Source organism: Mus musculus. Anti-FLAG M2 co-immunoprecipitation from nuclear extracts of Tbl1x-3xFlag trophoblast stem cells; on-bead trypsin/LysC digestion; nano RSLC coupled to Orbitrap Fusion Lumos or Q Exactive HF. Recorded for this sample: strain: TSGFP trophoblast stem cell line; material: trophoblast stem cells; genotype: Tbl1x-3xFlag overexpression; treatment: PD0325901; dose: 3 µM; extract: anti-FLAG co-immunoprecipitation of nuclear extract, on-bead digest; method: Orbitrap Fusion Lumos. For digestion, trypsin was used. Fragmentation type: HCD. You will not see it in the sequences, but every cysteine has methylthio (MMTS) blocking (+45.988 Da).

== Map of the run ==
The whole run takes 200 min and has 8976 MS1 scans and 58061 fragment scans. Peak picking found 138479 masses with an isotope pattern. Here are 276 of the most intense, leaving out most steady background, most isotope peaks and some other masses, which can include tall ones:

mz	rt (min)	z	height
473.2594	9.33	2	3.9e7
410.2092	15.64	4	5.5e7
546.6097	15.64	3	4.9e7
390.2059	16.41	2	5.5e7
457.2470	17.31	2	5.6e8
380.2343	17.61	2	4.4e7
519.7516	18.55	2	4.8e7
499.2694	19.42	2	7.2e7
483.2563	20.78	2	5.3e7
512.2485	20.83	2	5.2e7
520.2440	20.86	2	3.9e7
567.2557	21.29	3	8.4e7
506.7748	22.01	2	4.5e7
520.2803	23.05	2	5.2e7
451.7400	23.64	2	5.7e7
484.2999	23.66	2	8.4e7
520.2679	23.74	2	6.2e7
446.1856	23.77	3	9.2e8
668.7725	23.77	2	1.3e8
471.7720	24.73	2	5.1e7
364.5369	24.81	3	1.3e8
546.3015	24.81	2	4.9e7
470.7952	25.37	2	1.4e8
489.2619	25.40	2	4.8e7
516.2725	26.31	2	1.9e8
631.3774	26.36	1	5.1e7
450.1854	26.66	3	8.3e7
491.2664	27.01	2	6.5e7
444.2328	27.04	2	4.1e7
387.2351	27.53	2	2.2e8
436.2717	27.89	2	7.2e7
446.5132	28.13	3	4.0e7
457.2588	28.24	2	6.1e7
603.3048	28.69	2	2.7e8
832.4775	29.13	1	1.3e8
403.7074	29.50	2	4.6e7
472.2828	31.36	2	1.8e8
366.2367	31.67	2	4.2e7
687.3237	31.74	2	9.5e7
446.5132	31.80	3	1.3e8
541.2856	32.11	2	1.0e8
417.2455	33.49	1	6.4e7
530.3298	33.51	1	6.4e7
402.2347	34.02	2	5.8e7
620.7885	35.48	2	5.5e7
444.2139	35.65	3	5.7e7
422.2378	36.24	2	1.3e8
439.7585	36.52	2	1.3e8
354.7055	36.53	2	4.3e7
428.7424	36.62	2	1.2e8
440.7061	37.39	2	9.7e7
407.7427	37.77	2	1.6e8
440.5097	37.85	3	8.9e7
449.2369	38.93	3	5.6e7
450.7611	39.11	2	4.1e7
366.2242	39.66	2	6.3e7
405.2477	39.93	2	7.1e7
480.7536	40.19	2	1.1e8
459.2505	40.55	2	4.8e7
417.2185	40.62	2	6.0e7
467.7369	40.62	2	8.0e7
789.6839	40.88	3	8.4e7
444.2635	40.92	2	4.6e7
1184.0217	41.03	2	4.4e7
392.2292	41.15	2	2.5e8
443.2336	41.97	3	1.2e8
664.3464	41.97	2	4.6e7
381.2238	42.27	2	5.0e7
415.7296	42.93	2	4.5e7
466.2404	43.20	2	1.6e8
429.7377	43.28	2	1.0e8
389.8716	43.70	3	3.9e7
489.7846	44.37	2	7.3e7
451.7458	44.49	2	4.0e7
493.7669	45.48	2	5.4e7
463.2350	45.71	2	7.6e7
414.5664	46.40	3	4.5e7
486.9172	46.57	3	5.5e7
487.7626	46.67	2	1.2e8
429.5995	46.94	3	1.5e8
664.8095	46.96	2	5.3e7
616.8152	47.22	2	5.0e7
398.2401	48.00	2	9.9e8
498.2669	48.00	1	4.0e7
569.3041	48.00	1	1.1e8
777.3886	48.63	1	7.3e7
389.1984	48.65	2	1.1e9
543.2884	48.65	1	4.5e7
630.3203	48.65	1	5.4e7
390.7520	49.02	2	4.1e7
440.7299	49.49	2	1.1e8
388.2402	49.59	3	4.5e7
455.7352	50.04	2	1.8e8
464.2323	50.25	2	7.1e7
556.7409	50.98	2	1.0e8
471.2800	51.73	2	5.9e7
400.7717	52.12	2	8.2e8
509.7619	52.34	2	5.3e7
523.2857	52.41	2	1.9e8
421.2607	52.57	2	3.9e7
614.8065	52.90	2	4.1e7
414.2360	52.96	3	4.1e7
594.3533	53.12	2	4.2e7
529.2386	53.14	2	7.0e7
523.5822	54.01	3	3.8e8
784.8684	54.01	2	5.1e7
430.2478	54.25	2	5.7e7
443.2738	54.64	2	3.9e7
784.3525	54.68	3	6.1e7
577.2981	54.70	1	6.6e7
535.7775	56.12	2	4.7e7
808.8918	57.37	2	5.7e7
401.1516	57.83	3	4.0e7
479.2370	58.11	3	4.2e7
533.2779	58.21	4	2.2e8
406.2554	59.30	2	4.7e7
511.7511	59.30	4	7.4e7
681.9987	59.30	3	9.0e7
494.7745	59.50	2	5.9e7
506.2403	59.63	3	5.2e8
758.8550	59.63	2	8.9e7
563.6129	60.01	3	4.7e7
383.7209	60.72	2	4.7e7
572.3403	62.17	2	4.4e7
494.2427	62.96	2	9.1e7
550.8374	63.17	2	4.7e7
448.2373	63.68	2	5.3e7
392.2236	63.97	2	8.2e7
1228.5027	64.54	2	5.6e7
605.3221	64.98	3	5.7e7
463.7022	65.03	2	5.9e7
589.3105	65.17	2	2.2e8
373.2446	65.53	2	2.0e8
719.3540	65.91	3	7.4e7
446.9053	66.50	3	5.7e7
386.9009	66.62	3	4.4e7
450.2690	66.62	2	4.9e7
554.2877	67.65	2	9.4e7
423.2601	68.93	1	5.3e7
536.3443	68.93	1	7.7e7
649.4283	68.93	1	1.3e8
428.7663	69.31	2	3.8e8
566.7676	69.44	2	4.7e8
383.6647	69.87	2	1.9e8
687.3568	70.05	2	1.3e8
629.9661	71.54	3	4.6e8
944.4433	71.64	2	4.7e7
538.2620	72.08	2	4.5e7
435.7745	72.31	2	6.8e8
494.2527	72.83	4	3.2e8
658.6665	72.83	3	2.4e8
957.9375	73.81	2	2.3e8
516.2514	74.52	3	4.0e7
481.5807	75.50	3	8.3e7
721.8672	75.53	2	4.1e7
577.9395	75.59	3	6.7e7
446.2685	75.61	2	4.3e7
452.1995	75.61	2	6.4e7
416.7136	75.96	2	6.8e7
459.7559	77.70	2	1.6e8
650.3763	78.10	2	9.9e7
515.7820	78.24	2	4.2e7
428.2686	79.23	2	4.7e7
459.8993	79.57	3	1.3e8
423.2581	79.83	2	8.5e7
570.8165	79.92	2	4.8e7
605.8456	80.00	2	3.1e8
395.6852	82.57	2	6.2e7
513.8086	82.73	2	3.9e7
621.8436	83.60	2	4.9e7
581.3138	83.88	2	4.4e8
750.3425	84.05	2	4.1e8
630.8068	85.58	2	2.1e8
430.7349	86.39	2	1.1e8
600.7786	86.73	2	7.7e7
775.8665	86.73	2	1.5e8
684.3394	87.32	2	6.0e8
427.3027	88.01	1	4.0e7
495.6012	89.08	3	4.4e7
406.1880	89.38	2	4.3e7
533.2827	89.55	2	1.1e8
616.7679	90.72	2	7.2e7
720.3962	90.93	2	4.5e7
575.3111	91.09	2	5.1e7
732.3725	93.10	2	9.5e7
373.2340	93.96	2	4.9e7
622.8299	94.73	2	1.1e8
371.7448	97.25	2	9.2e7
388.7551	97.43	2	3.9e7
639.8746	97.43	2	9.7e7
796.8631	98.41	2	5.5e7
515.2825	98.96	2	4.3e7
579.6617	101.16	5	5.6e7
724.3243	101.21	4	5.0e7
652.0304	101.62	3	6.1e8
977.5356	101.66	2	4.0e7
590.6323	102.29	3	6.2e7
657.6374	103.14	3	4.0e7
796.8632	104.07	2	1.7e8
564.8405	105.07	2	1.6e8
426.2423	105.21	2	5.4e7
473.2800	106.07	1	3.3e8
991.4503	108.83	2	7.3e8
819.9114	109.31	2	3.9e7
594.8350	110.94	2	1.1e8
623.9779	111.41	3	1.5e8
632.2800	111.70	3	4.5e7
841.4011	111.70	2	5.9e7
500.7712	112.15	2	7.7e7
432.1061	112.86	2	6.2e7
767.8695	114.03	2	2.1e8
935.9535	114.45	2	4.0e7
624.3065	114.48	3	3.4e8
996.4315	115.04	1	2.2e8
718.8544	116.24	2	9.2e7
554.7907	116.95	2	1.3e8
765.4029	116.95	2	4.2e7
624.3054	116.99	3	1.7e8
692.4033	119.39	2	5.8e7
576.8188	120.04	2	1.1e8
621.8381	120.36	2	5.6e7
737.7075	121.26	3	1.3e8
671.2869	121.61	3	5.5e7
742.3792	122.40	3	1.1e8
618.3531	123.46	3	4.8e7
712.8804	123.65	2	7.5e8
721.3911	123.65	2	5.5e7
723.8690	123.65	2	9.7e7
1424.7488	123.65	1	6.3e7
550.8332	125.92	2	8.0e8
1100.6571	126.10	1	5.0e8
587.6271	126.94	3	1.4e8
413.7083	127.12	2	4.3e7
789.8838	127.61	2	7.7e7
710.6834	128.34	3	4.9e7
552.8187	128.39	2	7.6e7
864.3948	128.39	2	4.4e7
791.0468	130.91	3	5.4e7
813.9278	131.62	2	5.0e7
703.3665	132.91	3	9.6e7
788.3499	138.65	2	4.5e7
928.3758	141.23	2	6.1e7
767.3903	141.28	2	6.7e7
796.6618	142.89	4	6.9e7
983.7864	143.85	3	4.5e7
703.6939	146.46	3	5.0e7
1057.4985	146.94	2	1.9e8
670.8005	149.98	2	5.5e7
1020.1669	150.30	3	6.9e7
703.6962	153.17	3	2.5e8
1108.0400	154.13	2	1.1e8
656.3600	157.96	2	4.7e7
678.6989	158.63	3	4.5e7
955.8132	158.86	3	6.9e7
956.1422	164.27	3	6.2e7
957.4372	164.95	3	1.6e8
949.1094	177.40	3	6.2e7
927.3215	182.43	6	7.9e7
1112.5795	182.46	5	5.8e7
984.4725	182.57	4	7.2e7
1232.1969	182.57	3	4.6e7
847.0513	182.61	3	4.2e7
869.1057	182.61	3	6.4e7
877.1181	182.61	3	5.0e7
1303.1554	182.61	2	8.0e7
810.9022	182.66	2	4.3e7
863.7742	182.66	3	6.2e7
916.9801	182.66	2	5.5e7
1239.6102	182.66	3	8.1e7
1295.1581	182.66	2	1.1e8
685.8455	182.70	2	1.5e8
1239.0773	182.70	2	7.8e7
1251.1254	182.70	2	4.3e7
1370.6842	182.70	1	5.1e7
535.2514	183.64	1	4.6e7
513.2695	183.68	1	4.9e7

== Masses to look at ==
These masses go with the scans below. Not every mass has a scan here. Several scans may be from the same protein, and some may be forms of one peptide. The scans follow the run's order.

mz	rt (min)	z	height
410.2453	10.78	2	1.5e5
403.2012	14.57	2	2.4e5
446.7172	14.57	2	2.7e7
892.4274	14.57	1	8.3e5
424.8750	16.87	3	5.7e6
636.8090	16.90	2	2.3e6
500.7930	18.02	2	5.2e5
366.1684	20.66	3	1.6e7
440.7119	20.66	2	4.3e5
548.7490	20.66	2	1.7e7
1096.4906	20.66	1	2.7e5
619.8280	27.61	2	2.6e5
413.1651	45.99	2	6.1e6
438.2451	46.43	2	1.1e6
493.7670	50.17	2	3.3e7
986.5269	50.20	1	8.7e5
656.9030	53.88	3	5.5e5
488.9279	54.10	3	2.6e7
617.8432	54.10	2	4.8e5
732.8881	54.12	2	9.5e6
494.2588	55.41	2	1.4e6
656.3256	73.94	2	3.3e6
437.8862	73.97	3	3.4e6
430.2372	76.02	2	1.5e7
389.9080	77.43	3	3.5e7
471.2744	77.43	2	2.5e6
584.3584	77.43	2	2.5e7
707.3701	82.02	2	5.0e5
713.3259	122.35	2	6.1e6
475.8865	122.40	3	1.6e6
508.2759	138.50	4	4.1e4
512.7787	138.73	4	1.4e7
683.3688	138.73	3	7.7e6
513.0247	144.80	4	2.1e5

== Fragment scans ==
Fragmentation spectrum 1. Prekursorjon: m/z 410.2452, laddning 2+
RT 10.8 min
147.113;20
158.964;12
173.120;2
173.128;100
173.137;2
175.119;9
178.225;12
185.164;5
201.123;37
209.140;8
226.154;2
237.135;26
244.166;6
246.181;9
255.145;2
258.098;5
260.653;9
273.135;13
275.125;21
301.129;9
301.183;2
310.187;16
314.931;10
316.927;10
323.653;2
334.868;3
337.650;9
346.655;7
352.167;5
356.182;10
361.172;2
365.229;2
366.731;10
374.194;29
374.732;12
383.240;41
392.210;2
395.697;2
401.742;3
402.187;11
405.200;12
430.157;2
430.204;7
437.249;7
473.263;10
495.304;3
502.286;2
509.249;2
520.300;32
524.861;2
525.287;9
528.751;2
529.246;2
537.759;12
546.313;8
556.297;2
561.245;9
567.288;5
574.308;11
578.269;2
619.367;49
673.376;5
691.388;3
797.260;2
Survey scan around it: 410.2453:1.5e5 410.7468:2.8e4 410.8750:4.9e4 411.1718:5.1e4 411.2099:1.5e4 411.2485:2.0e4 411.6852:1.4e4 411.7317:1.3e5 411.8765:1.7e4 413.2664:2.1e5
What each peak is: 147.113 = y1, 173.128 = a2, 201.123 = b2, 209.140 = VH-CO internal, 237.135 = VH internal, 246.181 = y2, 260.653 = y4 2+, 275.125 = HH internal, 310.187 = y5 2+, 365.229 = y3-H2O, 366.731 = y6 2+, 374.194 = VHH internal, 383.240 = y3, 437.249 = b4, 473.263 = VHHV internal, 502.286 = y4-H2O, 520.300 = y4, 546.313 = a5, 556.297 = b5-H2O, 574.308 = b5, 619.367 = y5, 673.376 = b6
Proposed sequence: SLVHHVK [very high]

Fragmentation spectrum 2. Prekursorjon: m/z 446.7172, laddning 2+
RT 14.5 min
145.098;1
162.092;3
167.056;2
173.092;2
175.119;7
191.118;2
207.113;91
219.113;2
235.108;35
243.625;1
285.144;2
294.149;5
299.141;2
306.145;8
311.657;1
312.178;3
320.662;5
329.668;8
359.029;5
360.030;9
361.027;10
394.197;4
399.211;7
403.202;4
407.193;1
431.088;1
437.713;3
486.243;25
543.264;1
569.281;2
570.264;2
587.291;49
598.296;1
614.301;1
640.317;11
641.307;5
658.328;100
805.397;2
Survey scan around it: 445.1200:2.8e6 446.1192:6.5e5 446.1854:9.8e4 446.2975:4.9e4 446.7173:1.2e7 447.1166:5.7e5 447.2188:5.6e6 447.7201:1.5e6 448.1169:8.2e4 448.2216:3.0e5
What each peak is: 145.098 = AT-CO internal, 173.092 = AT internal, 175.119 = y1, 191.118 = FA-CO internal, 207.113 = a2, 219.113 = FA internal, 235.108 = b2, 243.625 = y4 2+, 285.144 = y5-H2O 2+, 294.149 = y5 2+, 306.145 = b3, 312.178 = y2, 320.662 = y6-H2O 2+, 329.668 = y6 2+, 394.197 = y7-H2O 2+, 399.211 = y3, 403.202 = y7 2+, 407.193 = b4, 437.713 = prec-H2O 2+, 486.243 = y4, 569.281 = y5-H2O, 570.264 = y5-NH3, 587.291 = y5, 640.317 = y6-H2O, 641.307 = y6-NH3, 658.328 = y6, 805.397 = y7
Proposed sequence: SFATSSHR [very high]

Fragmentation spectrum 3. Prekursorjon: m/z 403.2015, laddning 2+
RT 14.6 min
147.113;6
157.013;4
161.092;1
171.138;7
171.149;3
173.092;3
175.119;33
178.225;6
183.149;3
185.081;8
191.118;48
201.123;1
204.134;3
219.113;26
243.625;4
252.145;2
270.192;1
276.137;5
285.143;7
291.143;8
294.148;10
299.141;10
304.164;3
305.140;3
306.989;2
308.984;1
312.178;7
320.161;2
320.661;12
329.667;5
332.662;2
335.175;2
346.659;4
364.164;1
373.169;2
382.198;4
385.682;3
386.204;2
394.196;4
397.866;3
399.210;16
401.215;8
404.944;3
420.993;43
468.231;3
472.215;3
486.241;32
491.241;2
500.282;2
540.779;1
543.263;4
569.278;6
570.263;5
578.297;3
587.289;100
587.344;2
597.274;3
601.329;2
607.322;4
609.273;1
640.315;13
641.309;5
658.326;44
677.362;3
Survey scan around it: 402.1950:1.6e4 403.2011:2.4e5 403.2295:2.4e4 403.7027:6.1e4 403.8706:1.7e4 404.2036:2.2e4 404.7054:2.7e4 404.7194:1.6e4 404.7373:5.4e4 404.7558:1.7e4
Relative to scan 2, the neutral mass is about 87.03 Da lighter. The two peak together, so the shorter may have broken off the longer in the ion source. Recurring here: that scan's y2, y3, y4, y4 2+, y5, y5 2+, y6 and y6 2+. Shifted by that mass: that scan's b3 to 219.113 (b2 here), b4 to 320.161 (b3 here).
What each peak is: 173.092 = AT internal, 175.119 = y1, 191.118 = a2, 219.113 = b2, 243.625 = y4 2+, 285.143 = y5-H2O 2+, 294.148 = y5 2+, 312.178 = y2, 320.161 = b3, 320.661 = y6-H2O 2+, 329.667 = y6 2+, 394.196 = prec-H2O 2+, 399.210 = y3, 468.231 = y4-H2O, 486.241 = y4, 569.278 = y5-H2O, 570.263 = y5-NH3, 587.289 = y5, 640.315 = y6-H2O, 658.326 = y6
Proposed sequence: FATSSHR [very high]

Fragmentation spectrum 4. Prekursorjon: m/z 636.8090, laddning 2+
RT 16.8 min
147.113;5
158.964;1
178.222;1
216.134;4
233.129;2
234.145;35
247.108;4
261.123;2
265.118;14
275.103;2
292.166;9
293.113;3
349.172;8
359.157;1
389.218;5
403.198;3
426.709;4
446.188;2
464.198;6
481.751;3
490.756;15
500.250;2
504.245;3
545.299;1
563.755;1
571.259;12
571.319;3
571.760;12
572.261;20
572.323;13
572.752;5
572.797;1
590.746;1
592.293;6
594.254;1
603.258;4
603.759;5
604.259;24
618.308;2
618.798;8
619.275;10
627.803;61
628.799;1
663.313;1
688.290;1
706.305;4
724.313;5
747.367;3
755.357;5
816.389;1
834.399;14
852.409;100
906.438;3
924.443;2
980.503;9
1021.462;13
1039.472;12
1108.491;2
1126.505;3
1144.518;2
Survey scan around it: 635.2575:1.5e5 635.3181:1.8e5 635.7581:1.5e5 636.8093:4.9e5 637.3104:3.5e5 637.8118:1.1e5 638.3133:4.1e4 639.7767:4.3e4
What each peak is: 147.113 = y1, 216.134 = y2-H2O, 233.129 = PY-CO internal, 234.145 = y2, 261.123 = PY internal, 265.118 = a2, 275.103 = b2-H2O, 292.166 = YK internal, 293.113 = b2, 349.172 = y3, 359.157 = KDD internal, 389.218 = YKP internal, 403.198 = b3-H2O, 426.709 = y7 2+, 446.188 = y4-H2O, 464.198 = y4, 481.751 = y8-H2O 2+, 490.756 = y8 2+, 500.250 = b4-H2O, 504.245 = PYKD internal, 563.755 = b9 2+, 592.293 = y5, 619.275 = PYKDD internal, 627.803 = prec-H2O 2+, 663.313 = b5-H2O, 706.305 = PYKDDS internal, 755.357 = y6, 834.399 = y7-H2O, 852.409 = y7, 906.438 = b7-H2O, 924.443 = b7, 980.503 = y8, 1021.462 = b8-H2O, 1039.472 = b8, 1108.491 = b9-H2O, 1126.505 = b9
Proposed sequence: EYKPYKDDSK [very high]

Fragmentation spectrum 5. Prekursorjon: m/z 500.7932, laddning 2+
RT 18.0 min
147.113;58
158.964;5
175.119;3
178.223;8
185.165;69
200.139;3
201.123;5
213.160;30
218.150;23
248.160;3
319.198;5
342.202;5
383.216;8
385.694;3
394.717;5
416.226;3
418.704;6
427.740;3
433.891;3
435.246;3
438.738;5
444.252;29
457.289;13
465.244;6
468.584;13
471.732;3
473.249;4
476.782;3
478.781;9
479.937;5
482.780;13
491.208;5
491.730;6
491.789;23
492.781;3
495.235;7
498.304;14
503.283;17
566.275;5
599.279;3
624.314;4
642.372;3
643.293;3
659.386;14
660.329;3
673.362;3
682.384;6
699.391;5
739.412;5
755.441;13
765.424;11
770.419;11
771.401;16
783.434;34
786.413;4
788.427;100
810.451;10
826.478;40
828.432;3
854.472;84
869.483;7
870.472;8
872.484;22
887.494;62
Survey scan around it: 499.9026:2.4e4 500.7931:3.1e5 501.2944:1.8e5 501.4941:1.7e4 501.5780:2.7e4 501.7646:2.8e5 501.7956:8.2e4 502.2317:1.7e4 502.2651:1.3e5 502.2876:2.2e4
What each peak is: 147.113 = y1, 185.165 = a2, 200.139 = y2-H2O, 201.123 = y2-NH3, 213.160 = b2, 218.150 = y2, 319.198 = y3, 342.202 = b3, 383.216 = b7-H2O 2+, 394.717 = y7 2+, 427.740 = b8 2+, 435.246 = y8-H2O 2+, 444.252 = y8 2+, 491.789 = prec-H2O 2+, 498.304 = b4, 503.283 = y5, 659.386 = y6, 682.384 = b6, 755.441 = a7, 765.424 = b7-H2O, 770.419 = y7-H2O, 771.401 = y7-NH3, 783.434 = b7, 788.427 = y7, 826.478 = a8, 854.472 = b8, 869.483 = y8-H2O, 870.472 = y8-NH3, 887.494 = y8
Proposed sequence: IVERPSTAK [very high]

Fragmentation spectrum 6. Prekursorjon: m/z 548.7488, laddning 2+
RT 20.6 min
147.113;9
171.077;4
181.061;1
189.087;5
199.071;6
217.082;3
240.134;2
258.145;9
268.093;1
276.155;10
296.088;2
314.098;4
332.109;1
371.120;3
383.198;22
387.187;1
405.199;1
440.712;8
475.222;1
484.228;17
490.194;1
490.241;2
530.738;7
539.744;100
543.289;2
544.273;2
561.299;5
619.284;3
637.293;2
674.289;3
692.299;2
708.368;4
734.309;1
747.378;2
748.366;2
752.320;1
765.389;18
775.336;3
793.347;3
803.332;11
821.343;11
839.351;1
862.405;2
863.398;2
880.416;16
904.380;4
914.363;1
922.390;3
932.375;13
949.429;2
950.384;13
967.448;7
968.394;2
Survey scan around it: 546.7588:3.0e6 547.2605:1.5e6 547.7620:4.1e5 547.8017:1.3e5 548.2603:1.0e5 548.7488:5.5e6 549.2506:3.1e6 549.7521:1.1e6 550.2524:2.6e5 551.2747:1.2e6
What each peak is: 147.113 = y1, 189.087 = a2, 199.071 = b2-H2O, 217.082 = b2, 258.145 = y2-H2O, 276.155 = y2, 314.098 = b3-H2O, 332.109 = b3, 371.120 = b4-H2O, 383.198 = y6 2+, 387.187 = y3-H2O, 405.199 = y3, 440.712 = y7 2+, 475.222 = y8-H2O 2+, 484.228 = y8 2+, 490.241 = GFRE internal, 539.744 = prec-H2O 2+, 543.289 = y4-H2O, 544.273 = y4-NH3, 561.299 = y4, 674.289 = b6-H2O, 692.299 = b6, 708.368 = y5, 747.378 = y6-H2O, 748.366 = y6-NH3, 765.389 = y6, 793.347 = a7, 803.332 = b7-H2O, 821.343 = b7, 862.405 = y7-H2O, 863.398 = y7-NH3, 880.416 = y7, 922.390 = a8, 932.375 = b8-H2O, 949.429 = y8-H2O, 950.384 = b8, 967.448 = y8
Proposed sequence: ESDGFREEK [very high]

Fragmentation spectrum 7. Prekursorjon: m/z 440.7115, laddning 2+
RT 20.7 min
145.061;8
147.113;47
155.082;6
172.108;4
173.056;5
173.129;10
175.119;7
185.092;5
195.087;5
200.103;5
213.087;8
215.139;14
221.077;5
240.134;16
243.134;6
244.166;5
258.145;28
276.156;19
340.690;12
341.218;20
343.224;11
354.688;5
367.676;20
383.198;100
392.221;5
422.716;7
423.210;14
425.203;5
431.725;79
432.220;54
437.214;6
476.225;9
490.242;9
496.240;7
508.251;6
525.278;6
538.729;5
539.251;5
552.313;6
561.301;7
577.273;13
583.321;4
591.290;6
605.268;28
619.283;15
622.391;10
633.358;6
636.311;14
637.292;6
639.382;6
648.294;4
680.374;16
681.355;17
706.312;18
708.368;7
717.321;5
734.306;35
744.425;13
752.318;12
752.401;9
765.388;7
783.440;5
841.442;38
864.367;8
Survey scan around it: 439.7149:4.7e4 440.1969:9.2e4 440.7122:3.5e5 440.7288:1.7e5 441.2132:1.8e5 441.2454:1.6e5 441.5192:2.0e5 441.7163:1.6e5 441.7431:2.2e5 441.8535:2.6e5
Against scan 6, this peptide measures about 216.07 Da lighter. The two peak together, so the shorter may have broken off the longer in the ion source. Recurring here: that scan's y1, y2, y4, y5, y6 and y6 2+. Shifted by that mass: that scan's b6 to 476.225 (b4 here), b7 to 605.268 (b5 here), b8 to 734.306 (b6 here).
What each peak is: 145.061 = a2, 147.113 = y1, 173.056 = b2, 258.145 = y2-H2O, 276.156 = y2, 354.688 = y5 2+, 383.198 = y6 2+, 476.225 = b4, 490.242 = GFRE internal, 561.301 = y4, 577.273 = a5, 605.268 = b5, 706.312 = a6, 708.368 = y5, 734.306 = b6, 765.388 = y6
Proposed sequence: DGFREEK [very high]

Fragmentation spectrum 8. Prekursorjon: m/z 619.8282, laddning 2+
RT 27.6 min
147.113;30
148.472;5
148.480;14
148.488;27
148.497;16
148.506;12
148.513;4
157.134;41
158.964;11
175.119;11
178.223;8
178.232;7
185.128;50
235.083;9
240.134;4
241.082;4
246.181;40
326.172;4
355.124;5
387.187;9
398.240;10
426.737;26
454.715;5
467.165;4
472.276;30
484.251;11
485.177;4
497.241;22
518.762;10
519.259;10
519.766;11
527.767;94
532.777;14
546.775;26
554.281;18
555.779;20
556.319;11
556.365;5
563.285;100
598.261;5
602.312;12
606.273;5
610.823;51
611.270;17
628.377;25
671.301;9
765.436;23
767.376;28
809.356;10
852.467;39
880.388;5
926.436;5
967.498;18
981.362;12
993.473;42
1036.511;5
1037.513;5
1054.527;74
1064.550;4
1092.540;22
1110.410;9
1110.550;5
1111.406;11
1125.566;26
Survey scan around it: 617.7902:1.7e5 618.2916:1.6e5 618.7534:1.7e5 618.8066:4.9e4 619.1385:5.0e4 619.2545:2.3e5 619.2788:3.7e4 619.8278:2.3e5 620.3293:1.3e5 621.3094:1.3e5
What each peak is: 147.113 = y1, 157.134 = a2, 185.128 = b2, 246.181 = y2, 326.172 = PEV internal, 387.187 = b4, 426.737 = y7 2+, 472.276 = y4, 484.251 = y8 2+, 497.241 = b9 2+, 518.762 = y9-H2O 2+, 519.259 = y9-NH3 2+, 527.767 = y9 2+, 546.775 = b10 2+, 554.281 = y10-H2O 2+, 563.285 = y10 2+, 610.823 = prec-H2O 2+, 628.377 = y5, 765.436 = y6, 767.376 = b7, 852.467 = y7, 967.498 = y8, 993.473 = b9, 1036.511 = y9-H2O, 1037.513 = y9-H2O M+1, 1054.527 = y9, 1064.550 = a10, 1092.540 = b10, 1125.566 = y10
Proposed sequence: IASDSHRPEVK [very high]

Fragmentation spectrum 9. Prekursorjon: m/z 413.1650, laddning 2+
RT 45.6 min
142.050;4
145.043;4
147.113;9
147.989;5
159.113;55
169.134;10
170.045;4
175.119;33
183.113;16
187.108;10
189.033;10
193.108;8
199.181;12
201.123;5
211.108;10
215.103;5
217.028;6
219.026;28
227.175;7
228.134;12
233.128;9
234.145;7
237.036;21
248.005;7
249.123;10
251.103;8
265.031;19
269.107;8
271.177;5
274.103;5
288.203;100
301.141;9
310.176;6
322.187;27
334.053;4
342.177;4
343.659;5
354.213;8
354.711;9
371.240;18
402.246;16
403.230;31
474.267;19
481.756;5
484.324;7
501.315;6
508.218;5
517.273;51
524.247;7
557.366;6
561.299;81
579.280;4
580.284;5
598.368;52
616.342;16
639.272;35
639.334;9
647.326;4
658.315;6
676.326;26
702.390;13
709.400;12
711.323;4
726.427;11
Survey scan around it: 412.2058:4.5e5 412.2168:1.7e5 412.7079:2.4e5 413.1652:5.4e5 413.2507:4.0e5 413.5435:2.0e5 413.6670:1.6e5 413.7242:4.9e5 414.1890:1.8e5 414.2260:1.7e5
What each peak is: 175.119 = y1, 237.036 = a2, 265.031 = b2, 271.177 = y2-NH3, 274.103 = DSA internal, 288.203 = y2, 334.053 = b3-H2O, 403.230 = y3, 474.267 = y4, 561.299 = y5, 658.315 = y6-H2O, 676.326 = y6
Proposed sequence: CDSADLR [very high]

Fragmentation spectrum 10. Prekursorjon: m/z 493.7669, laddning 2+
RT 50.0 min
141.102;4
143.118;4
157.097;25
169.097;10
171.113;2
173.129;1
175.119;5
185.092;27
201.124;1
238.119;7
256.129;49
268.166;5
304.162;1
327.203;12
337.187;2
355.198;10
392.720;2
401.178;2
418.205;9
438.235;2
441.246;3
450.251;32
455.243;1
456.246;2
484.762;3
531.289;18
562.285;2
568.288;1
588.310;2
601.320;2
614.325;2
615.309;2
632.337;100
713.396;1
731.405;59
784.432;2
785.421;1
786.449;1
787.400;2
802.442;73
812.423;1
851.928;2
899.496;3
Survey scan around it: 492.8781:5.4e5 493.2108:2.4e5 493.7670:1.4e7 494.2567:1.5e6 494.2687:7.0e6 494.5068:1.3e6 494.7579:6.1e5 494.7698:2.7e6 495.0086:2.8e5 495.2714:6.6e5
What each peak is: 141.102 = PA-CO internal, 143.118 = AV-CO internal, 157.097 = a2, 169.097 = PA internal, 171.113 = AV internal, 173.129 = VT-CO internal, 175.119 = y1, 185.092 = b2, 201.124 = VT internal, 238.119 = b3-H2O, 256.129 = b3, 268.166 = PAV internal, 304.162 = y2, 327.203 = a4, 337.187 = b4-H2O, 355.198 = b4, 392.720 = y7-H2O 2+, 401.178 = y3-NH3, 418.205 = y3, 438.235 = b5-H2O, 441.246 = y8-H2O 2+, 450.251 = y8 2+, 456.246 = b5, 484.762 = prec-H2O 2+, 531.289 = y4, 614.325 = y5-H2O, 615.309 = y5-NH3, 632.337 = y5, 713.396 = y6-H2O, 731.405 = y6, 784.432 = y7-H2O, 785.421 = y7-NH3, 802.442 = y7, 812.423 = b8, 899.496 = y8
Proposed sequence: SPAVTLNER [very high]

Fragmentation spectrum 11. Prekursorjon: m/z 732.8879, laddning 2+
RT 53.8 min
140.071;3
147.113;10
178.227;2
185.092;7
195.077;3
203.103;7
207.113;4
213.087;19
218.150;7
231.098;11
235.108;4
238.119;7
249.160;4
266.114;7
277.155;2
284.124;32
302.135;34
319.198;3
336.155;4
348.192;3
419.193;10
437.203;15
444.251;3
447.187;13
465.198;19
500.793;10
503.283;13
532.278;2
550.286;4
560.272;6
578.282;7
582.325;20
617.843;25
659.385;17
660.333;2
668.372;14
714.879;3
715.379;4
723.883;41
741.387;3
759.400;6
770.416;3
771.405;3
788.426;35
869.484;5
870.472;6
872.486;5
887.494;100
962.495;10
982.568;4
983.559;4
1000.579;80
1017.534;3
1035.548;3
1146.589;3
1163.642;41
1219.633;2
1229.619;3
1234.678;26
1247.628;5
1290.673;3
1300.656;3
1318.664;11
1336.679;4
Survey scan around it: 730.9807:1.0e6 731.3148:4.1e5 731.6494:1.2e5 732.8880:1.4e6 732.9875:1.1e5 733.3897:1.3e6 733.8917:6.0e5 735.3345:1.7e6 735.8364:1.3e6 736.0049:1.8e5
Against scan 5, this peptide measures about 464.19 Da heavier. The peaks in common include that scan's y1, y2, y3, y5, y6, y7, y8 and y8 2+. Moved by the same mass: scan 5's b4 to 962.495 (b8 here), b6 to 1146.589 (b10 here), b7 to 1247.628 (b11 here), b8 to 1318.664 (b12 here).
What each peak is: 147.113 = y1, 185.092 = PS internal, 203.103 = a2, 207.113 = AY-CO internal, 213.087 = b2-H2O, 218.150 = y2, 231.098 = b2, 235.108 = AY internal, 249.160 = YI-CO internal, 277.155 = YI internal, 284.124 = b3-H2O, 302.135 = b3, 319.198 = y3, 336.155 = TAY internal, 348.192 = AYI internal, 437.203 = a4, 444.251 = y8 2+, 447.187 = b4-H2O, 465.198 = b4, 500.793 = y9 2+, 503.283 = y5, 550.286 = a5, 560.272 = b5-H2O, 578.282 = b5, 582.325 = y10 2+, 617.843 = y11 2+, 659.385 = y6, 668.372 = y12 2+, 723.883 = prec-H2O 2+, 770.416 = y7-H2O, 771.405 = y7-NH3, 788.426 = y7, 869.484 = y8-H2O, 870.472 = y8-NH3, 887.494 = y8, 962.495 = b8, 982.568 = y9-H2O, 983.559 = y9-NH3, 1000.579 = y9, 1146.589 = b10, 1163.642 = y10, 1219.633 = a11, 1229.619 = b11-H2O, 1234.678 = y11, 1247.628 = b11, 1290.673 = a12, 1300.656 = b12-H2O, 1318.664 = b12
Proposed sequence: ETAYIVERPSTAK [very high]

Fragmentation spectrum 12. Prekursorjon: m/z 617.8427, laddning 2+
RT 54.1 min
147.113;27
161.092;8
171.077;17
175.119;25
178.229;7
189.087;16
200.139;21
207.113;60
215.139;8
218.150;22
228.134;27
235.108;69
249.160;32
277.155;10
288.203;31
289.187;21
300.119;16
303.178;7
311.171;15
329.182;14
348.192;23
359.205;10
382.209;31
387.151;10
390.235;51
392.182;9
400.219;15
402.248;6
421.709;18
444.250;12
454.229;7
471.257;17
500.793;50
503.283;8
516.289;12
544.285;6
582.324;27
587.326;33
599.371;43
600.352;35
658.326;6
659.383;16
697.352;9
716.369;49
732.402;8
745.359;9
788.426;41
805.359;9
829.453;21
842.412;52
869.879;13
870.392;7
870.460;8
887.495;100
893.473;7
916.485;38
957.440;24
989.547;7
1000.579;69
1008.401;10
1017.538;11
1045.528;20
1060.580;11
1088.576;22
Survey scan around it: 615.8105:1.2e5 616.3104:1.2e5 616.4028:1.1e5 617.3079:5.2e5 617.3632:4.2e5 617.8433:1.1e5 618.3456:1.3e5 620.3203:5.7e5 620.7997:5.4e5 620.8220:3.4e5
Against scan 11, this peptide measures about 230.09 Da lighter. The two peak together, so the shorter may have broken off the longer in the ion source. Recurring here: scan 11's y5, y6, y7, y8, y8 2+, y9, y9 2+ and y10 2+. Moved by the same mass: that scan's b4 to 235.108 (b2 here), b5 to 348.192 (b3 here), b8 to 732.402 (b6 here), b10 to 916.485 (b8 here), b11 to 1017.538 (b9 here).
What each peak is: 147.113 = y1, 161.092 = ST-CO internal, 171.077 = ST-H2O internal, 189.087 = ST internal, 200.139 = y2-H2O, 207.113 = a2, 218.150 = y2, 235.108 = b2, 249.160 = YI-CO internal, 277.155 = YI internal, 348.192 = b3, 444.250 = y8 2+, 500.793 = y9 2+, 503.283 = y5, 582.324 = y10 2+, 659.383 = y6, 732.402 = b6, 788.426 = y7, 829.453 = b7, 870.460 = y8-NH3, 887.495 = y8, 916.485 = b8, 989.547 = a9, 1000.579 = y9, 1017.538 = b9, 1060.580 = a10, 1088.576 = b10
Proposed sequence: AYIVERPSTAK [very high]

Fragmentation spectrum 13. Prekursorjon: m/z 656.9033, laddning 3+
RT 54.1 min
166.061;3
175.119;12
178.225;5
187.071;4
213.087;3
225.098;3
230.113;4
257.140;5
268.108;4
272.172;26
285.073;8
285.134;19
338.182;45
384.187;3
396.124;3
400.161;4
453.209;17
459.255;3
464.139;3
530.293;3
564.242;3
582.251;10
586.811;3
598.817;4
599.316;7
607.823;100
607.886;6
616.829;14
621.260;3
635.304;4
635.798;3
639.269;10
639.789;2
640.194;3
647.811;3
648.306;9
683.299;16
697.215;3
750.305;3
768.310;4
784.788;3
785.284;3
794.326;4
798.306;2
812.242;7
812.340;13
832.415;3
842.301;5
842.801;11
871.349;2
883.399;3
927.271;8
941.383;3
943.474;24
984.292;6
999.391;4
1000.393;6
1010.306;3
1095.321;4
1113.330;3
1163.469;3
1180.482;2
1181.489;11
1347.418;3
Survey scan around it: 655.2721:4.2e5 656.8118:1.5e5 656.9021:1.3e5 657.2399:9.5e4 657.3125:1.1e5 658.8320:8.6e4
What each peak is: 175.119 = y1, 257.140 = a2, 285.134 = b2, 338.182 = y2, 400.161 = b3, 453.209 = y3, 464.139 = b8 2+, 564.242 = y4-H2O, 582.251 = y4, 640.194 = b5, 683.299 = y5, 697.215 = b6, 794.326 = y6-H2O, 812.242 = b7, 812.340 = y6, 927.271 = b8, 941.383 = y7, 1010.306 = b9-H2O
Proposed sequence: FHDSEGDDTEETEDYR with an aluminium ion in place of three protons (+23.958 Da); the site is not settled [high]

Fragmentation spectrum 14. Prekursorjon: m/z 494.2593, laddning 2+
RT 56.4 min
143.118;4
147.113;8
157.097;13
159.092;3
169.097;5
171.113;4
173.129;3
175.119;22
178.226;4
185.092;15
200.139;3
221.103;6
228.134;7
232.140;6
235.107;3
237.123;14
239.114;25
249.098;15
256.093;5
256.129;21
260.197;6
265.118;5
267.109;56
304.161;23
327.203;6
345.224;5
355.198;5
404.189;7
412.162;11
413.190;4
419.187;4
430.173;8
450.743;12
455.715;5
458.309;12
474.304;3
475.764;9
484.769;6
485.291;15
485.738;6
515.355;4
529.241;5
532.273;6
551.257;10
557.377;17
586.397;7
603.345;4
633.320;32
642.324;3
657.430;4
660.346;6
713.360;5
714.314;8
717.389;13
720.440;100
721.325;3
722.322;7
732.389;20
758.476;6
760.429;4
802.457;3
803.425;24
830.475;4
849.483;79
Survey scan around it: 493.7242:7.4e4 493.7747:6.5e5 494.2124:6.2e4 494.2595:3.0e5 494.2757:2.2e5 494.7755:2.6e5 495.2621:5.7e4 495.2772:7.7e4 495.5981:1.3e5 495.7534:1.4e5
Against scan 10, the neutral mass is about 0.98 Da heavier. Recurring here: that scan's b2, b3, b4, y1 and y2. Shifted by that mass: that scan's y3 to 419.187, y4 to 532.273, y5 to 633.320, y6 to 732.389, y7 to 803.425.
What each peak is: 157.097 = a2, 175.119 = y1, 185.092 = b2, 228.134 = a3, 256.129 = b3, 304.161 = y2, 327.203 = a4, 355.198 = b4, 419.187 = y3, 450.743 = y8 2+, 532.273 = y4, 633.320 = y5, 732.389 = y6, 803.425 = y7
Proposed sequence: SPAVTLN[Deamidated]ER [very high]

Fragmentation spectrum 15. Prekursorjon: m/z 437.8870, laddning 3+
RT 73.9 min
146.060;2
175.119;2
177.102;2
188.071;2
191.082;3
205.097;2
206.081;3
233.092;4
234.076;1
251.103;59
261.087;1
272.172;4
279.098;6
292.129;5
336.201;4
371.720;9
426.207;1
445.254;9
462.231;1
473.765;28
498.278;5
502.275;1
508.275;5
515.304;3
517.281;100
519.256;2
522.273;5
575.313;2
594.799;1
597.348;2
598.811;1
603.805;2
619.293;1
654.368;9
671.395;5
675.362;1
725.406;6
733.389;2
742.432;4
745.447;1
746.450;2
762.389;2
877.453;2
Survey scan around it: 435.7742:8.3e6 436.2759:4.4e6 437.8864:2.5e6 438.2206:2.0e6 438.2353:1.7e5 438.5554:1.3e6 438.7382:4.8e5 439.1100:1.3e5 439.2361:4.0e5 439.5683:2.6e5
What each peak is: 175.119 = y1, 177.102 = GF-CO internal, 205.097 = GF internal, 251.103 = a2, 261.087 = b2-H2O, 272.172 = y2, 279.098 = b2, 292.129 = SGF internal, 336.201 = y6 2+, 371.720 = y7 2+, 445.254 = y8 2+, 473.765 = y9 2+, 498.278 = y4-NH3, 508.275 = y10-H2O 2+, 515.304 = y4, 517.281 = y10 2+, 597.348 = y5-NH3, 598.811 = y11 2+, 654.368 = y6-NH3, 671.395 = y6, 725.406 = y7-NH3, 742.432 = y7
Proposed sequence: DYSGFAGVSRPR [very high]

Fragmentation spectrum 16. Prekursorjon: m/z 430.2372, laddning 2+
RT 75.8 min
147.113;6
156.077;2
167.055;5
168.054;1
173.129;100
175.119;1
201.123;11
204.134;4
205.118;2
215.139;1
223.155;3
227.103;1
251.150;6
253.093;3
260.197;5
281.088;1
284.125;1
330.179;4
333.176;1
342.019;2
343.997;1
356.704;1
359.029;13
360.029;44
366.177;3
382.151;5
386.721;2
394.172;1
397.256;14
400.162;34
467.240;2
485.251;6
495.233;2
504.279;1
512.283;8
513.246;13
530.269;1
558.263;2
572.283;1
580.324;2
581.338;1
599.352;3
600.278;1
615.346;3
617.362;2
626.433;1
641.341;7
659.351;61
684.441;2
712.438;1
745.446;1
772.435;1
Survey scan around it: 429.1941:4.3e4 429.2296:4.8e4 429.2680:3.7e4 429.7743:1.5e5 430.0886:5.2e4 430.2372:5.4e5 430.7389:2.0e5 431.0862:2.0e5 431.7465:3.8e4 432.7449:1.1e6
What each peak is: 147.113 = y1, 173.129 = a2, 201.123 = b2, 223.155 = HI-CO internal, 251.150 = HI internal, 253.093 = DH internal, 260.197 = y2, 330.179 = y5 2+, 366.177 = DHI internal, 386.721 = y6 2+, 397.256 = y3, 400.162 = FDH internal, 512.283 = y4, 513.246 = IFDH internal, 572.283 = a5, 600.278 = b5, 641.341 = y5-H2O, 659.351 = y5, 772.435 = y6
Proposed sequence: SIFDHIK [high]

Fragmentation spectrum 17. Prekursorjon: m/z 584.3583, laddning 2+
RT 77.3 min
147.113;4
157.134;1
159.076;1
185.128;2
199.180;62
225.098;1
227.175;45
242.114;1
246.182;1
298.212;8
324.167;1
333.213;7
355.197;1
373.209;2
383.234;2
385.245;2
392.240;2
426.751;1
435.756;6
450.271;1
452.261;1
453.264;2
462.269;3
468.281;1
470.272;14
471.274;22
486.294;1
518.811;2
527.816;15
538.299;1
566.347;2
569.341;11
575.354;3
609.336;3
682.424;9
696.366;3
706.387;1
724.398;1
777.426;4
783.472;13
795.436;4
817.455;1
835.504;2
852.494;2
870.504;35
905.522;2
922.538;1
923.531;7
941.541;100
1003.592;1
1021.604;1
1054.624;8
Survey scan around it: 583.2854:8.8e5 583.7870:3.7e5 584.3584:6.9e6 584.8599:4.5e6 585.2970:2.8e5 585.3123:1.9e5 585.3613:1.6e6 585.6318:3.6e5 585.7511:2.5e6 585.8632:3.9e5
What each peak is: 147.113 = y1, 157.134 = LA-CO internal, 159.076 = AS internal, 185.128 = LA internal, 199.180 = a2, 225.098 = HS internal, 227.175 = b2, 246.182 = y2, 298.212 = b3, 324.167 = VHS internal, 333.213 = y3, 373.209 = LAST internal, 383.234 = y7-H2O 2+, 385.245 = b4, 392.240 = y7 2+, 426.751 = y8-H2O 2+, 435.756 = y8 2+, 452.261 = y4-H2O, 462.269 = y9-H2O 2+, 468.281 = b5-H2O, 470.272 = y4, 471.274 = y9 2+, 486.294 = b5, 518.811 = y10-H2O 2+, 527.816 = y10 2+, 569.341 = y5, 575.354 = prec-H2O 2+, 682.424 = y6, 783.472 = y7, 835.504 = b8, 852.494 = y8-H2O, 870.504 = y8, 922.538 = b9, 923.531 = y9-H2O, 941.541 = y9, 1003.592 = b10-H2O, 1021.604 = b10, 1054.624 = y10
Proposed sequence: LLASTLVHSVK [very high]

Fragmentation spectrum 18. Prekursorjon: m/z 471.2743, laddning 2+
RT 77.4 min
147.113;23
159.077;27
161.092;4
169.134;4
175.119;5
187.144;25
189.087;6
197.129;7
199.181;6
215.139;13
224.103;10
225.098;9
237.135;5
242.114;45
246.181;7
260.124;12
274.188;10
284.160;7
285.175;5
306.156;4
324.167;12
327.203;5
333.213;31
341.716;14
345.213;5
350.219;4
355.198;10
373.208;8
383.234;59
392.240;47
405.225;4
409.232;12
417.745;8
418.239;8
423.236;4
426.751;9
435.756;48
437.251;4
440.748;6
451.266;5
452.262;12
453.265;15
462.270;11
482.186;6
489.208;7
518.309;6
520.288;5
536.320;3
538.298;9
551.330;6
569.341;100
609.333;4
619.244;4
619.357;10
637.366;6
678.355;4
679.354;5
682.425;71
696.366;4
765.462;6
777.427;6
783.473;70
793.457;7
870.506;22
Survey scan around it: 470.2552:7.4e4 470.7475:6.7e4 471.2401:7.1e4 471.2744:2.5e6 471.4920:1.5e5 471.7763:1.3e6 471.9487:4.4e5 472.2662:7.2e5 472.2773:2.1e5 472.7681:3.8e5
Relative to scan 17, this peptide measures about 226.17 Da lighter. The two peak together, so the shorter may have broken off the longer in the ion source. The peaks in common include scan 17's y2, y3, y5, y6, y7, y7 2+, y8 and y8 2+. Moved by the same mass: scan 17's b4 to 159.077 (b2 here), b5 to 260.124 (b3 here), b8 to 609.333 (b6 here), b9 to 696.366 (b7 here).
What each peak is: 147.113 = y1, 159.077 = b2, 161.092 = ST-CO internal, 187.144 = TL-CO internal, 189.087 = ST internal, 197.129 = TL-H2O internal, 215.139 = TL internal, 225.098 = HS internal, 237.135 = VH internal, 242.114 = b3-H2O, 246.181 = y2, 260.124 = b3, 285.175 = y5 2+, 306.156 = VHS-H2O internal, 324.167 = VHS internal, 333.213 = y3, 341.716 = y6 2+, 345.213 = a4, 350.219 = LVH internal, 355.198 = b4-H2O, 373.208 = b4, 383.234 = y7-H2O 2+, 392.240 = y7 2+, 423.236 = VHSV internal, 426.751 = y8-H2O 2+, 435.756 = y8 2+, 437.251 = LVHS internal, 451.266 = TLVH internal, 452.262 = y4-H2O, 462.270 = prec-H2O 2+, 551.330 = y5-H2O, 569.341 = y5, 609.333 = b6, 678.355 = b7-H2O, 682.425 = y6, 696.366 = b7, 765.462 = y7-H2O, 777.427 = b8-H2O, 783.473 = y7, 870.506 = y8
Proposed sequence: ASTLVHSVK [very high]

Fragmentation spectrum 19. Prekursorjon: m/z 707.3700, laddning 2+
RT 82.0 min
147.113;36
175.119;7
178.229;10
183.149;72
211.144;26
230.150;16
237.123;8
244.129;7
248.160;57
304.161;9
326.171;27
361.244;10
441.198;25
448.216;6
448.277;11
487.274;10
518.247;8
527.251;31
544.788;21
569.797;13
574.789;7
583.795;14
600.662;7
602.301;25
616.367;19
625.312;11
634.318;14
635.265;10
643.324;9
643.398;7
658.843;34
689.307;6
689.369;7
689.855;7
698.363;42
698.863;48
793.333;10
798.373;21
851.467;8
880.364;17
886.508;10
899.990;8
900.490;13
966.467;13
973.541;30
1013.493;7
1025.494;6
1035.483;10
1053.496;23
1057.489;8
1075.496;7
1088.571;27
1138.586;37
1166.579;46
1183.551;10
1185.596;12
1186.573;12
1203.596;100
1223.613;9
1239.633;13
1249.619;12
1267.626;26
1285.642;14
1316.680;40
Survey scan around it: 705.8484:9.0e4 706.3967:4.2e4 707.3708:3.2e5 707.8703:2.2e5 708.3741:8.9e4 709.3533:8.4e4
What each peak is: 147.113 = y1, 183.149 = a2, 211.144 = b2, 230.150 = y2-H2O, 248.160 = y2, 326.171 = b3, 361.244 = y3, 441.198 = b4, 448.216 = b8 2+, 448.277 = y4, 487.274 = y9 2+, 518.247 = b10-H2O 2+, 527.251 = b10 2+, 544.788 = y10 2+, 574.789 = b11-H2O 2+, 583.795 = b11 2+, 602.301 = y11 2+, 616.367 = y6, 625.312 = b12-H2O 2+, 634.318 = b12 2+, 658.843 = y12 2+, 698.363 = prec-H2O 2+, 698.863 = prec-NH3 2+, 798.373 = b7, 886.508 = y8, 966.467 = b9, 973.541 = y9, 1025.494 = a10, 1035.483 = b10-H2O, 1053.496 = b10, 1088.571 = y10, 1138.586 = a11, 1166.579 = b11, 1185.596 = y11-H2O, 1186.573 = y11-NH3, 1203.596 = y11, 1239.633 = a12, 1249.619 = b12-H2O, 1267.626 = b12, 1316.680 = y12
Proposed sequence: PLDDSNRPASLTK [very high]

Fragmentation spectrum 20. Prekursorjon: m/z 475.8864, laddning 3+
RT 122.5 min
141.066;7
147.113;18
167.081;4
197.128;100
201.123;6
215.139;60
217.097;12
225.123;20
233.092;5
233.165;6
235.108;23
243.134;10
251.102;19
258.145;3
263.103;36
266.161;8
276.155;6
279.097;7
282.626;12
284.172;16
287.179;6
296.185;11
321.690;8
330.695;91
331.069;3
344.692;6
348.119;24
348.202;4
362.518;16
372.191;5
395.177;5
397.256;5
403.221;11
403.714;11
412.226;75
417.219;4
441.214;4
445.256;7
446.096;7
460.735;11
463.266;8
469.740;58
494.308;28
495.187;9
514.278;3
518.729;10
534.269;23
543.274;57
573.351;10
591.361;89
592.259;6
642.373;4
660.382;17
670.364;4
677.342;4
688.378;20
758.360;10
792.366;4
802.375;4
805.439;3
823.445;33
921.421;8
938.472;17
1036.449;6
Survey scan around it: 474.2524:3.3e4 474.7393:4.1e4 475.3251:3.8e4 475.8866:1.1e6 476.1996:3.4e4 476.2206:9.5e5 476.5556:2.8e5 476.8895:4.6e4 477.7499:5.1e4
What each peak is: 147.113 = y1, 215.139 = a2, 225.123 = b2-H2O, 235.108 = FD-CO internal, 243.134 = b2, 251.102 = DY-CO internal, 263.103 = FD internal, 266.161 = y2-H2O, 279.097 = DY internal, 284.172 = y2, 296.185 = y5 2+, 330.695 = y6-H3PO4 2+, 331.069 = YS[Phospho] internal, 348.202 = PLH internal, 372.191 = b3-H2O, 395.177 = y9 3+, 397.256 = y3, 412.226 = y7-H3PO4 2+, 445.256 = PPLH internal, 446.096 = DYS[Phospho] internal, 469.740 = y8-H3PO4 2+, 494.308 = y4, 518.729 = y8 2+, 543.274 = y9-H3PO4 2+, 591.361 = y5, 592.259 = y9 2+, 660.382 = y6-H3PO4, 758.360 = y6, 823.445 = y7-H3PO4, 921.421 = y7, 938.472 = y8-H3PO4, 1036.449 = y8
Proposed sequence: ELFDYS[Phospho]PPLHK [very high]

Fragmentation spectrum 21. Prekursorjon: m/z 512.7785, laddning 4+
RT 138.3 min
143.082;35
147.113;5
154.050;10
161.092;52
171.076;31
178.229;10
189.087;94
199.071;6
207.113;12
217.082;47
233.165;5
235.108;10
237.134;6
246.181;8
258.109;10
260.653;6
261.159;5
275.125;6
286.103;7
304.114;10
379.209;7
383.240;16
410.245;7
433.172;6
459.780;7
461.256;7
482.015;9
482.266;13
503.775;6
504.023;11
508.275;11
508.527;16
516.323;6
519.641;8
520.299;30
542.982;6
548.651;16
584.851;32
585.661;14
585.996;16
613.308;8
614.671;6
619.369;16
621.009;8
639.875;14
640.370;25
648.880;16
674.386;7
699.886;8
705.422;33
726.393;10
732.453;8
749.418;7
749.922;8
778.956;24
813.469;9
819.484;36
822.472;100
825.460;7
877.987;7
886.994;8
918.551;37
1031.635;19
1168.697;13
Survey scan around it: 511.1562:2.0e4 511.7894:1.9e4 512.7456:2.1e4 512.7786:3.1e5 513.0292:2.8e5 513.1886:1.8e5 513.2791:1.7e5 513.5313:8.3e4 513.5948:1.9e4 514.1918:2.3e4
Against scan 1, this peptide measures about 1228.61 Da heavier. Shared peaks include that scan's y1, y2, y3, y4, y4 2+ and y5.
What each peak is: 147.113 = y1, 161.092 = a2, 171.076 = b2-H2O, 189.087 = b2, 199.071 = SE-H2O internal, 207.113 = SF-CO internal, 217.082 = SE internal, 233.165 = FI-CO internal, 235.108 = SF internal, 237.134 = VH internal, 246.181 = y2, 258.109 = b3-H2O, 260.653 = y4 2+, 261.159 = FI internal, 275.125 = HH internal, 286.103 = SES-H2O internal, 304.114 = SES internal, 379.209 = IQH internal, 383.240 = y3, 410.245 = y7 2+, 459.780 = y8 2+, 508.275 = prec-H2O 4+, 508.527 = prec-NH3 4+, 516.323 = y9 2+, 519.641 = y13 3+, 520.299 = y4, 548.651 = y14 3+, 584.851 = y10 2+, 619.369 = y5, 639.875 = y11-H2O 2+, 640.370 = y11-NH3 2+, 648.880 = y11 2+, 705.422 = y12 2+, 732.453 = y6, 778.956 = y13 2+, 813.469 = y14-H2O 2+, 819.484 = y7, 822.472 = y14 2+, 877.987 = y15-H2O 2+, 886.994 = y15 2+, 918.551 = y8, 1031.635 = y9, 1168.697 = y10
Proposed sequence: STSESFIQHIVSLVHHVK [very high]

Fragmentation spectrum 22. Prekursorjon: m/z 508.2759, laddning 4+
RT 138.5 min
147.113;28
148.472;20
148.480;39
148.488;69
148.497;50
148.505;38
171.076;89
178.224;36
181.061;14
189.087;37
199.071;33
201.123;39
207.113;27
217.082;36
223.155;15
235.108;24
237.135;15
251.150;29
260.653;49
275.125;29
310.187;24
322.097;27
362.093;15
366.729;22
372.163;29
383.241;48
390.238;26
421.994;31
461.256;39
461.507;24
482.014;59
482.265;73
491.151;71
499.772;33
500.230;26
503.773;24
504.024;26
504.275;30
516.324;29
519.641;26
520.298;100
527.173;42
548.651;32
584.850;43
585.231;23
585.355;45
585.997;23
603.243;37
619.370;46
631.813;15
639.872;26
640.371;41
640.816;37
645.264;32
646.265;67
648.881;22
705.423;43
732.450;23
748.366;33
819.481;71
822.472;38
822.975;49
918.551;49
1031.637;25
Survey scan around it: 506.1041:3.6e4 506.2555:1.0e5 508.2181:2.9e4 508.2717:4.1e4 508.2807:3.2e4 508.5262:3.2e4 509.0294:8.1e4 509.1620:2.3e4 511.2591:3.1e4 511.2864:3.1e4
What each peak is: 147.113 = y1, 171.076 = b2-H2O, 181.061 = SE[Dehydrated]-H2O internal, 189.087 = b2, 199.071 = SE[Dehydrated] internal, 201.123 = SL internal, 207.113 = SF-CO internal, 223.155 = HI-CO internal, 235.108 = SF internal, 237.135 = VH internal, 251.150 = HI internal, 260.653 = y4 2+, 275.125 = HH internal, 310.187 = y5 2+, 366.729 = y6 2+, 383.241 = y3, 390.238 = y10 3+, 461.256 = y16 4+, 461.507 = y16 4+ M+1, 500.230 = b9 2+, 503.773 = prec-H2O 4+, 504.024 = prec-NH3 4+, 504.275 = prec-NH3 4+ M+1, 516.324 = y9 2+, 519.641 = y13 3+, 520.298 = y4, 548.651 = y14 3+, 584.850 = y10 2+, 585.355 = y10 2+ M+1, 603.243 = b6-H2O, 619.370 = y5, 639.872 = y11-H2O 2+, 640.371 = y11-NH3 2+, 640.816 = b12-H2O 2+, 648.881 = y11 2+, 705.423 = y12 2+, 732.450 = y6, 819.481 = y7, 822.472 = y14 2+, 822.975 = y14 2+ M+1, 918.551 = y8, 1031.637 = y9
Proposed sequence: STSE[Dehydrated]SFIQHIVSLVHHVK [very low] / ST[Dehydrated]SESFIQHIVSLVHHVK [very low] / STS[Dehydrated]ESFIQHIVSLVHHVK [very low] / S[Dehydrated]TSESFIQHIVSLVHHVK [very low]
The peaks do not settle the modification site.

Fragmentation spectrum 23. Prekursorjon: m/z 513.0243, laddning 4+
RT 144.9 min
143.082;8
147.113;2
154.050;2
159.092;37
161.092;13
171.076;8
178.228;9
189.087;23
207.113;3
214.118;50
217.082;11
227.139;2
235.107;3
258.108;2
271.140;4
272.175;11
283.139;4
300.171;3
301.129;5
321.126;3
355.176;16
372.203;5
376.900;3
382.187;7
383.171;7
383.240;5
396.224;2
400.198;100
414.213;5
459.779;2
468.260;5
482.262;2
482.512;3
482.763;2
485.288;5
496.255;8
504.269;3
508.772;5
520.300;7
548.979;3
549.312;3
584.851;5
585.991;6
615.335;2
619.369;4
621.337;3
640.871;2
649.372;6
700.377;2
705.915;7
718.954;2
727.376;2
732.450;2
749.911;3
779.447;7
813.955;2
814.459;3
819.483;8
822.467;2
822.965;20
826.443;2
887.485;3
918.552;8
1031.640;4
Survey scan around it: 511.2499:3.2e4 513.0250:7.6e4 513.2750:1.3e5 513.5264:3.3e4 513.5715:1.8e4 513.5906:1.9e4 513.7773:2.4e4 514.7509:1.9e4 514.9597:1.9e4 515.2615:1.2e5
Against scan 21, this peptide measures about 0.98 Da heavier. The peaks in common include that scan's y4, y5, y6, y7, y8, y8 2+, y9 and y10 2+. Moved by the same mass, divided by the ion's charge: that scan's y11 2+ to 649.372, y12 2+ to 705.915, y13 2+ to 779.447, y14 2+ to 822.965, y14 3+ to 548.979.
What each peak is: 147.113 = y1, 161.092 = a2, 171.076 = b2-H2O, 189.087 = b2, 258.108 = b3-H2O, 383.240 = y3, 459.779 = y8 2+, 508.772 = prec-NH3 4+, 520.300 = y4, 548.979 = y14 3+, 549.312 = y14 3+ M+1, 584.851 = y10 2+, 619.369 = y5, 649.372 = y11 2+, 705.915 = y12 2+, 732.450 = y6, 779.447 = y13 2+, 813.955 = y14-H2O 2+, 814.459 = y14-NH3 2+, 819.483 = y7, 822.965 = y14 2+, 887.485 = y15 2+, 918.552 = y8, 1031.640 = y9
Proposed sequence: STSESFIQ[Deamidated]HIVSLVHHVK [very high]

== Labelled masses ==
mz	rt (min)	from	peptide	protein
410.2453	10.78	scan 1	SLVHHVK	Bclaf1
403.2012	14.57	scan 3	FATSSHR	Bclaf1
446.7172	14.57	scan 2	SFATSSHR	Bclaf1
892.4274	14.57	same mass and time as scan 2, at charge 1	SFATSSHR	Bclaf1
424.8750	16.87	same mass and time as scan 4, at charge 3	EYKPYKDDSK	Bclaf1
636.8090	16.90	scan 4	EYKPYKDDSK	Bclaf1
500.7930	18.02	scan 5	IVERPSTAK	Bclaf1
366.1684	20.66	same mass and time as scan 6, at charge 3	ESDGFREEK	Bclaf1
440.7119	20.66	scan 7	DGFREEK	Bclaf1
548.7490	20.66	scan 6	ESDGFREEK	Bclaf1
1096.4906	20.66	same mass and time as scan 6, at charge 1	ESDGFREEK	Bclaf1
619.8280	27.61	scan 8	IASDSHRPEVK	Bclaf1
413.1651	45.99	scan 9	CDSADLR	Bclaf1
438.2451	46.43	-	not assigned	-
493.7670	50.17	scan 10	SPAVTLNER	Bclaf1
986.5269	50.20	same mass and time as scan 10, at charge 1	SPAVTLNER	Bclaf1
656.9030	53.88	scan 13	FHDSEGDDTEETEDYR with an aluminium ion in place of three protons (+23.958 Da) (unlocalised)	Bclaf1
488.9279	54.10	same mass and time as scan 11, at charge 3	ETAYIVERPSTAK	Bclaf1
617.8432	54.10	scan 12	AYIVERPSTAK	Bclaf1
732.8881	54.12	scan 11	ETAYIVERPSTAK	Bclaf1
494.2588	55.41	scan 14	SPAVTLN[Deamidated]ER	Bclaf1
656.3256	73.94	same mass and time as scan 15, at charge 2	DYSGFAGVSRPR	Bclaf1
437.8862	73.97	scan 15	DYSGFAGVSRPR	Bclaf1
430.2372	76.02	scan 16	SIFDHIK	Bclaf1
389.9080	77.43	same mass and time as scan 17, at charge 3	LLASTLVHSVK	Bclaf1
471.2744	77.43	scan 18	ASTLVHSVK	Bclaf1
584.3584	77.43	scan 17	LLASTLVHSVK	Bclaf1
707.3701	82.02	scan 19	PLDDSNRPASLTK	Bclaf1
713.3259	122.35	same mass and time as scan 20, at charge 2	ELFDYS[Phospho]PPLHK	Bclaf1
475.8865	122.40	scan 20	ELFDYS[Phospho]PPLHK	Bclaf1
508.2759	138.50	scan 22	STSE[Dehydrated]SFIQHIVSLVHHVK (site uncertain)	Bclaf1
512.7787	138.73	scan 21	STSESFIQHIVSLVHHVK	Bclaf1
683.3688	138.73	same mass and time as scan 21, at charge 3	STSESFIQHIVSLVHHVK	Bclaf1
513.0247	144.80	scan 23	STSESFIQ[Deamidated]HIVSLVHHVK	Bclaf1

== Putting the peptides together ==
- Scans 1, 2, 3, 4, 5, 6, 7, 8, 9, 10, 11, 12, 13, 14, 15, 16, 17, 18, 19, 20, 21, 22 and 23: 20 peptides of Bcl-2-associated transcription factor 1 (Bclaf1, Q8K019). These scans cover residues 392-407, 420-427, 447-455, 461-473, 505-515, 536-546, 553-565, 568-578, 585-591, 598-615, 621-629, 686-692, 730-739 and 784-795 of its 919 residues.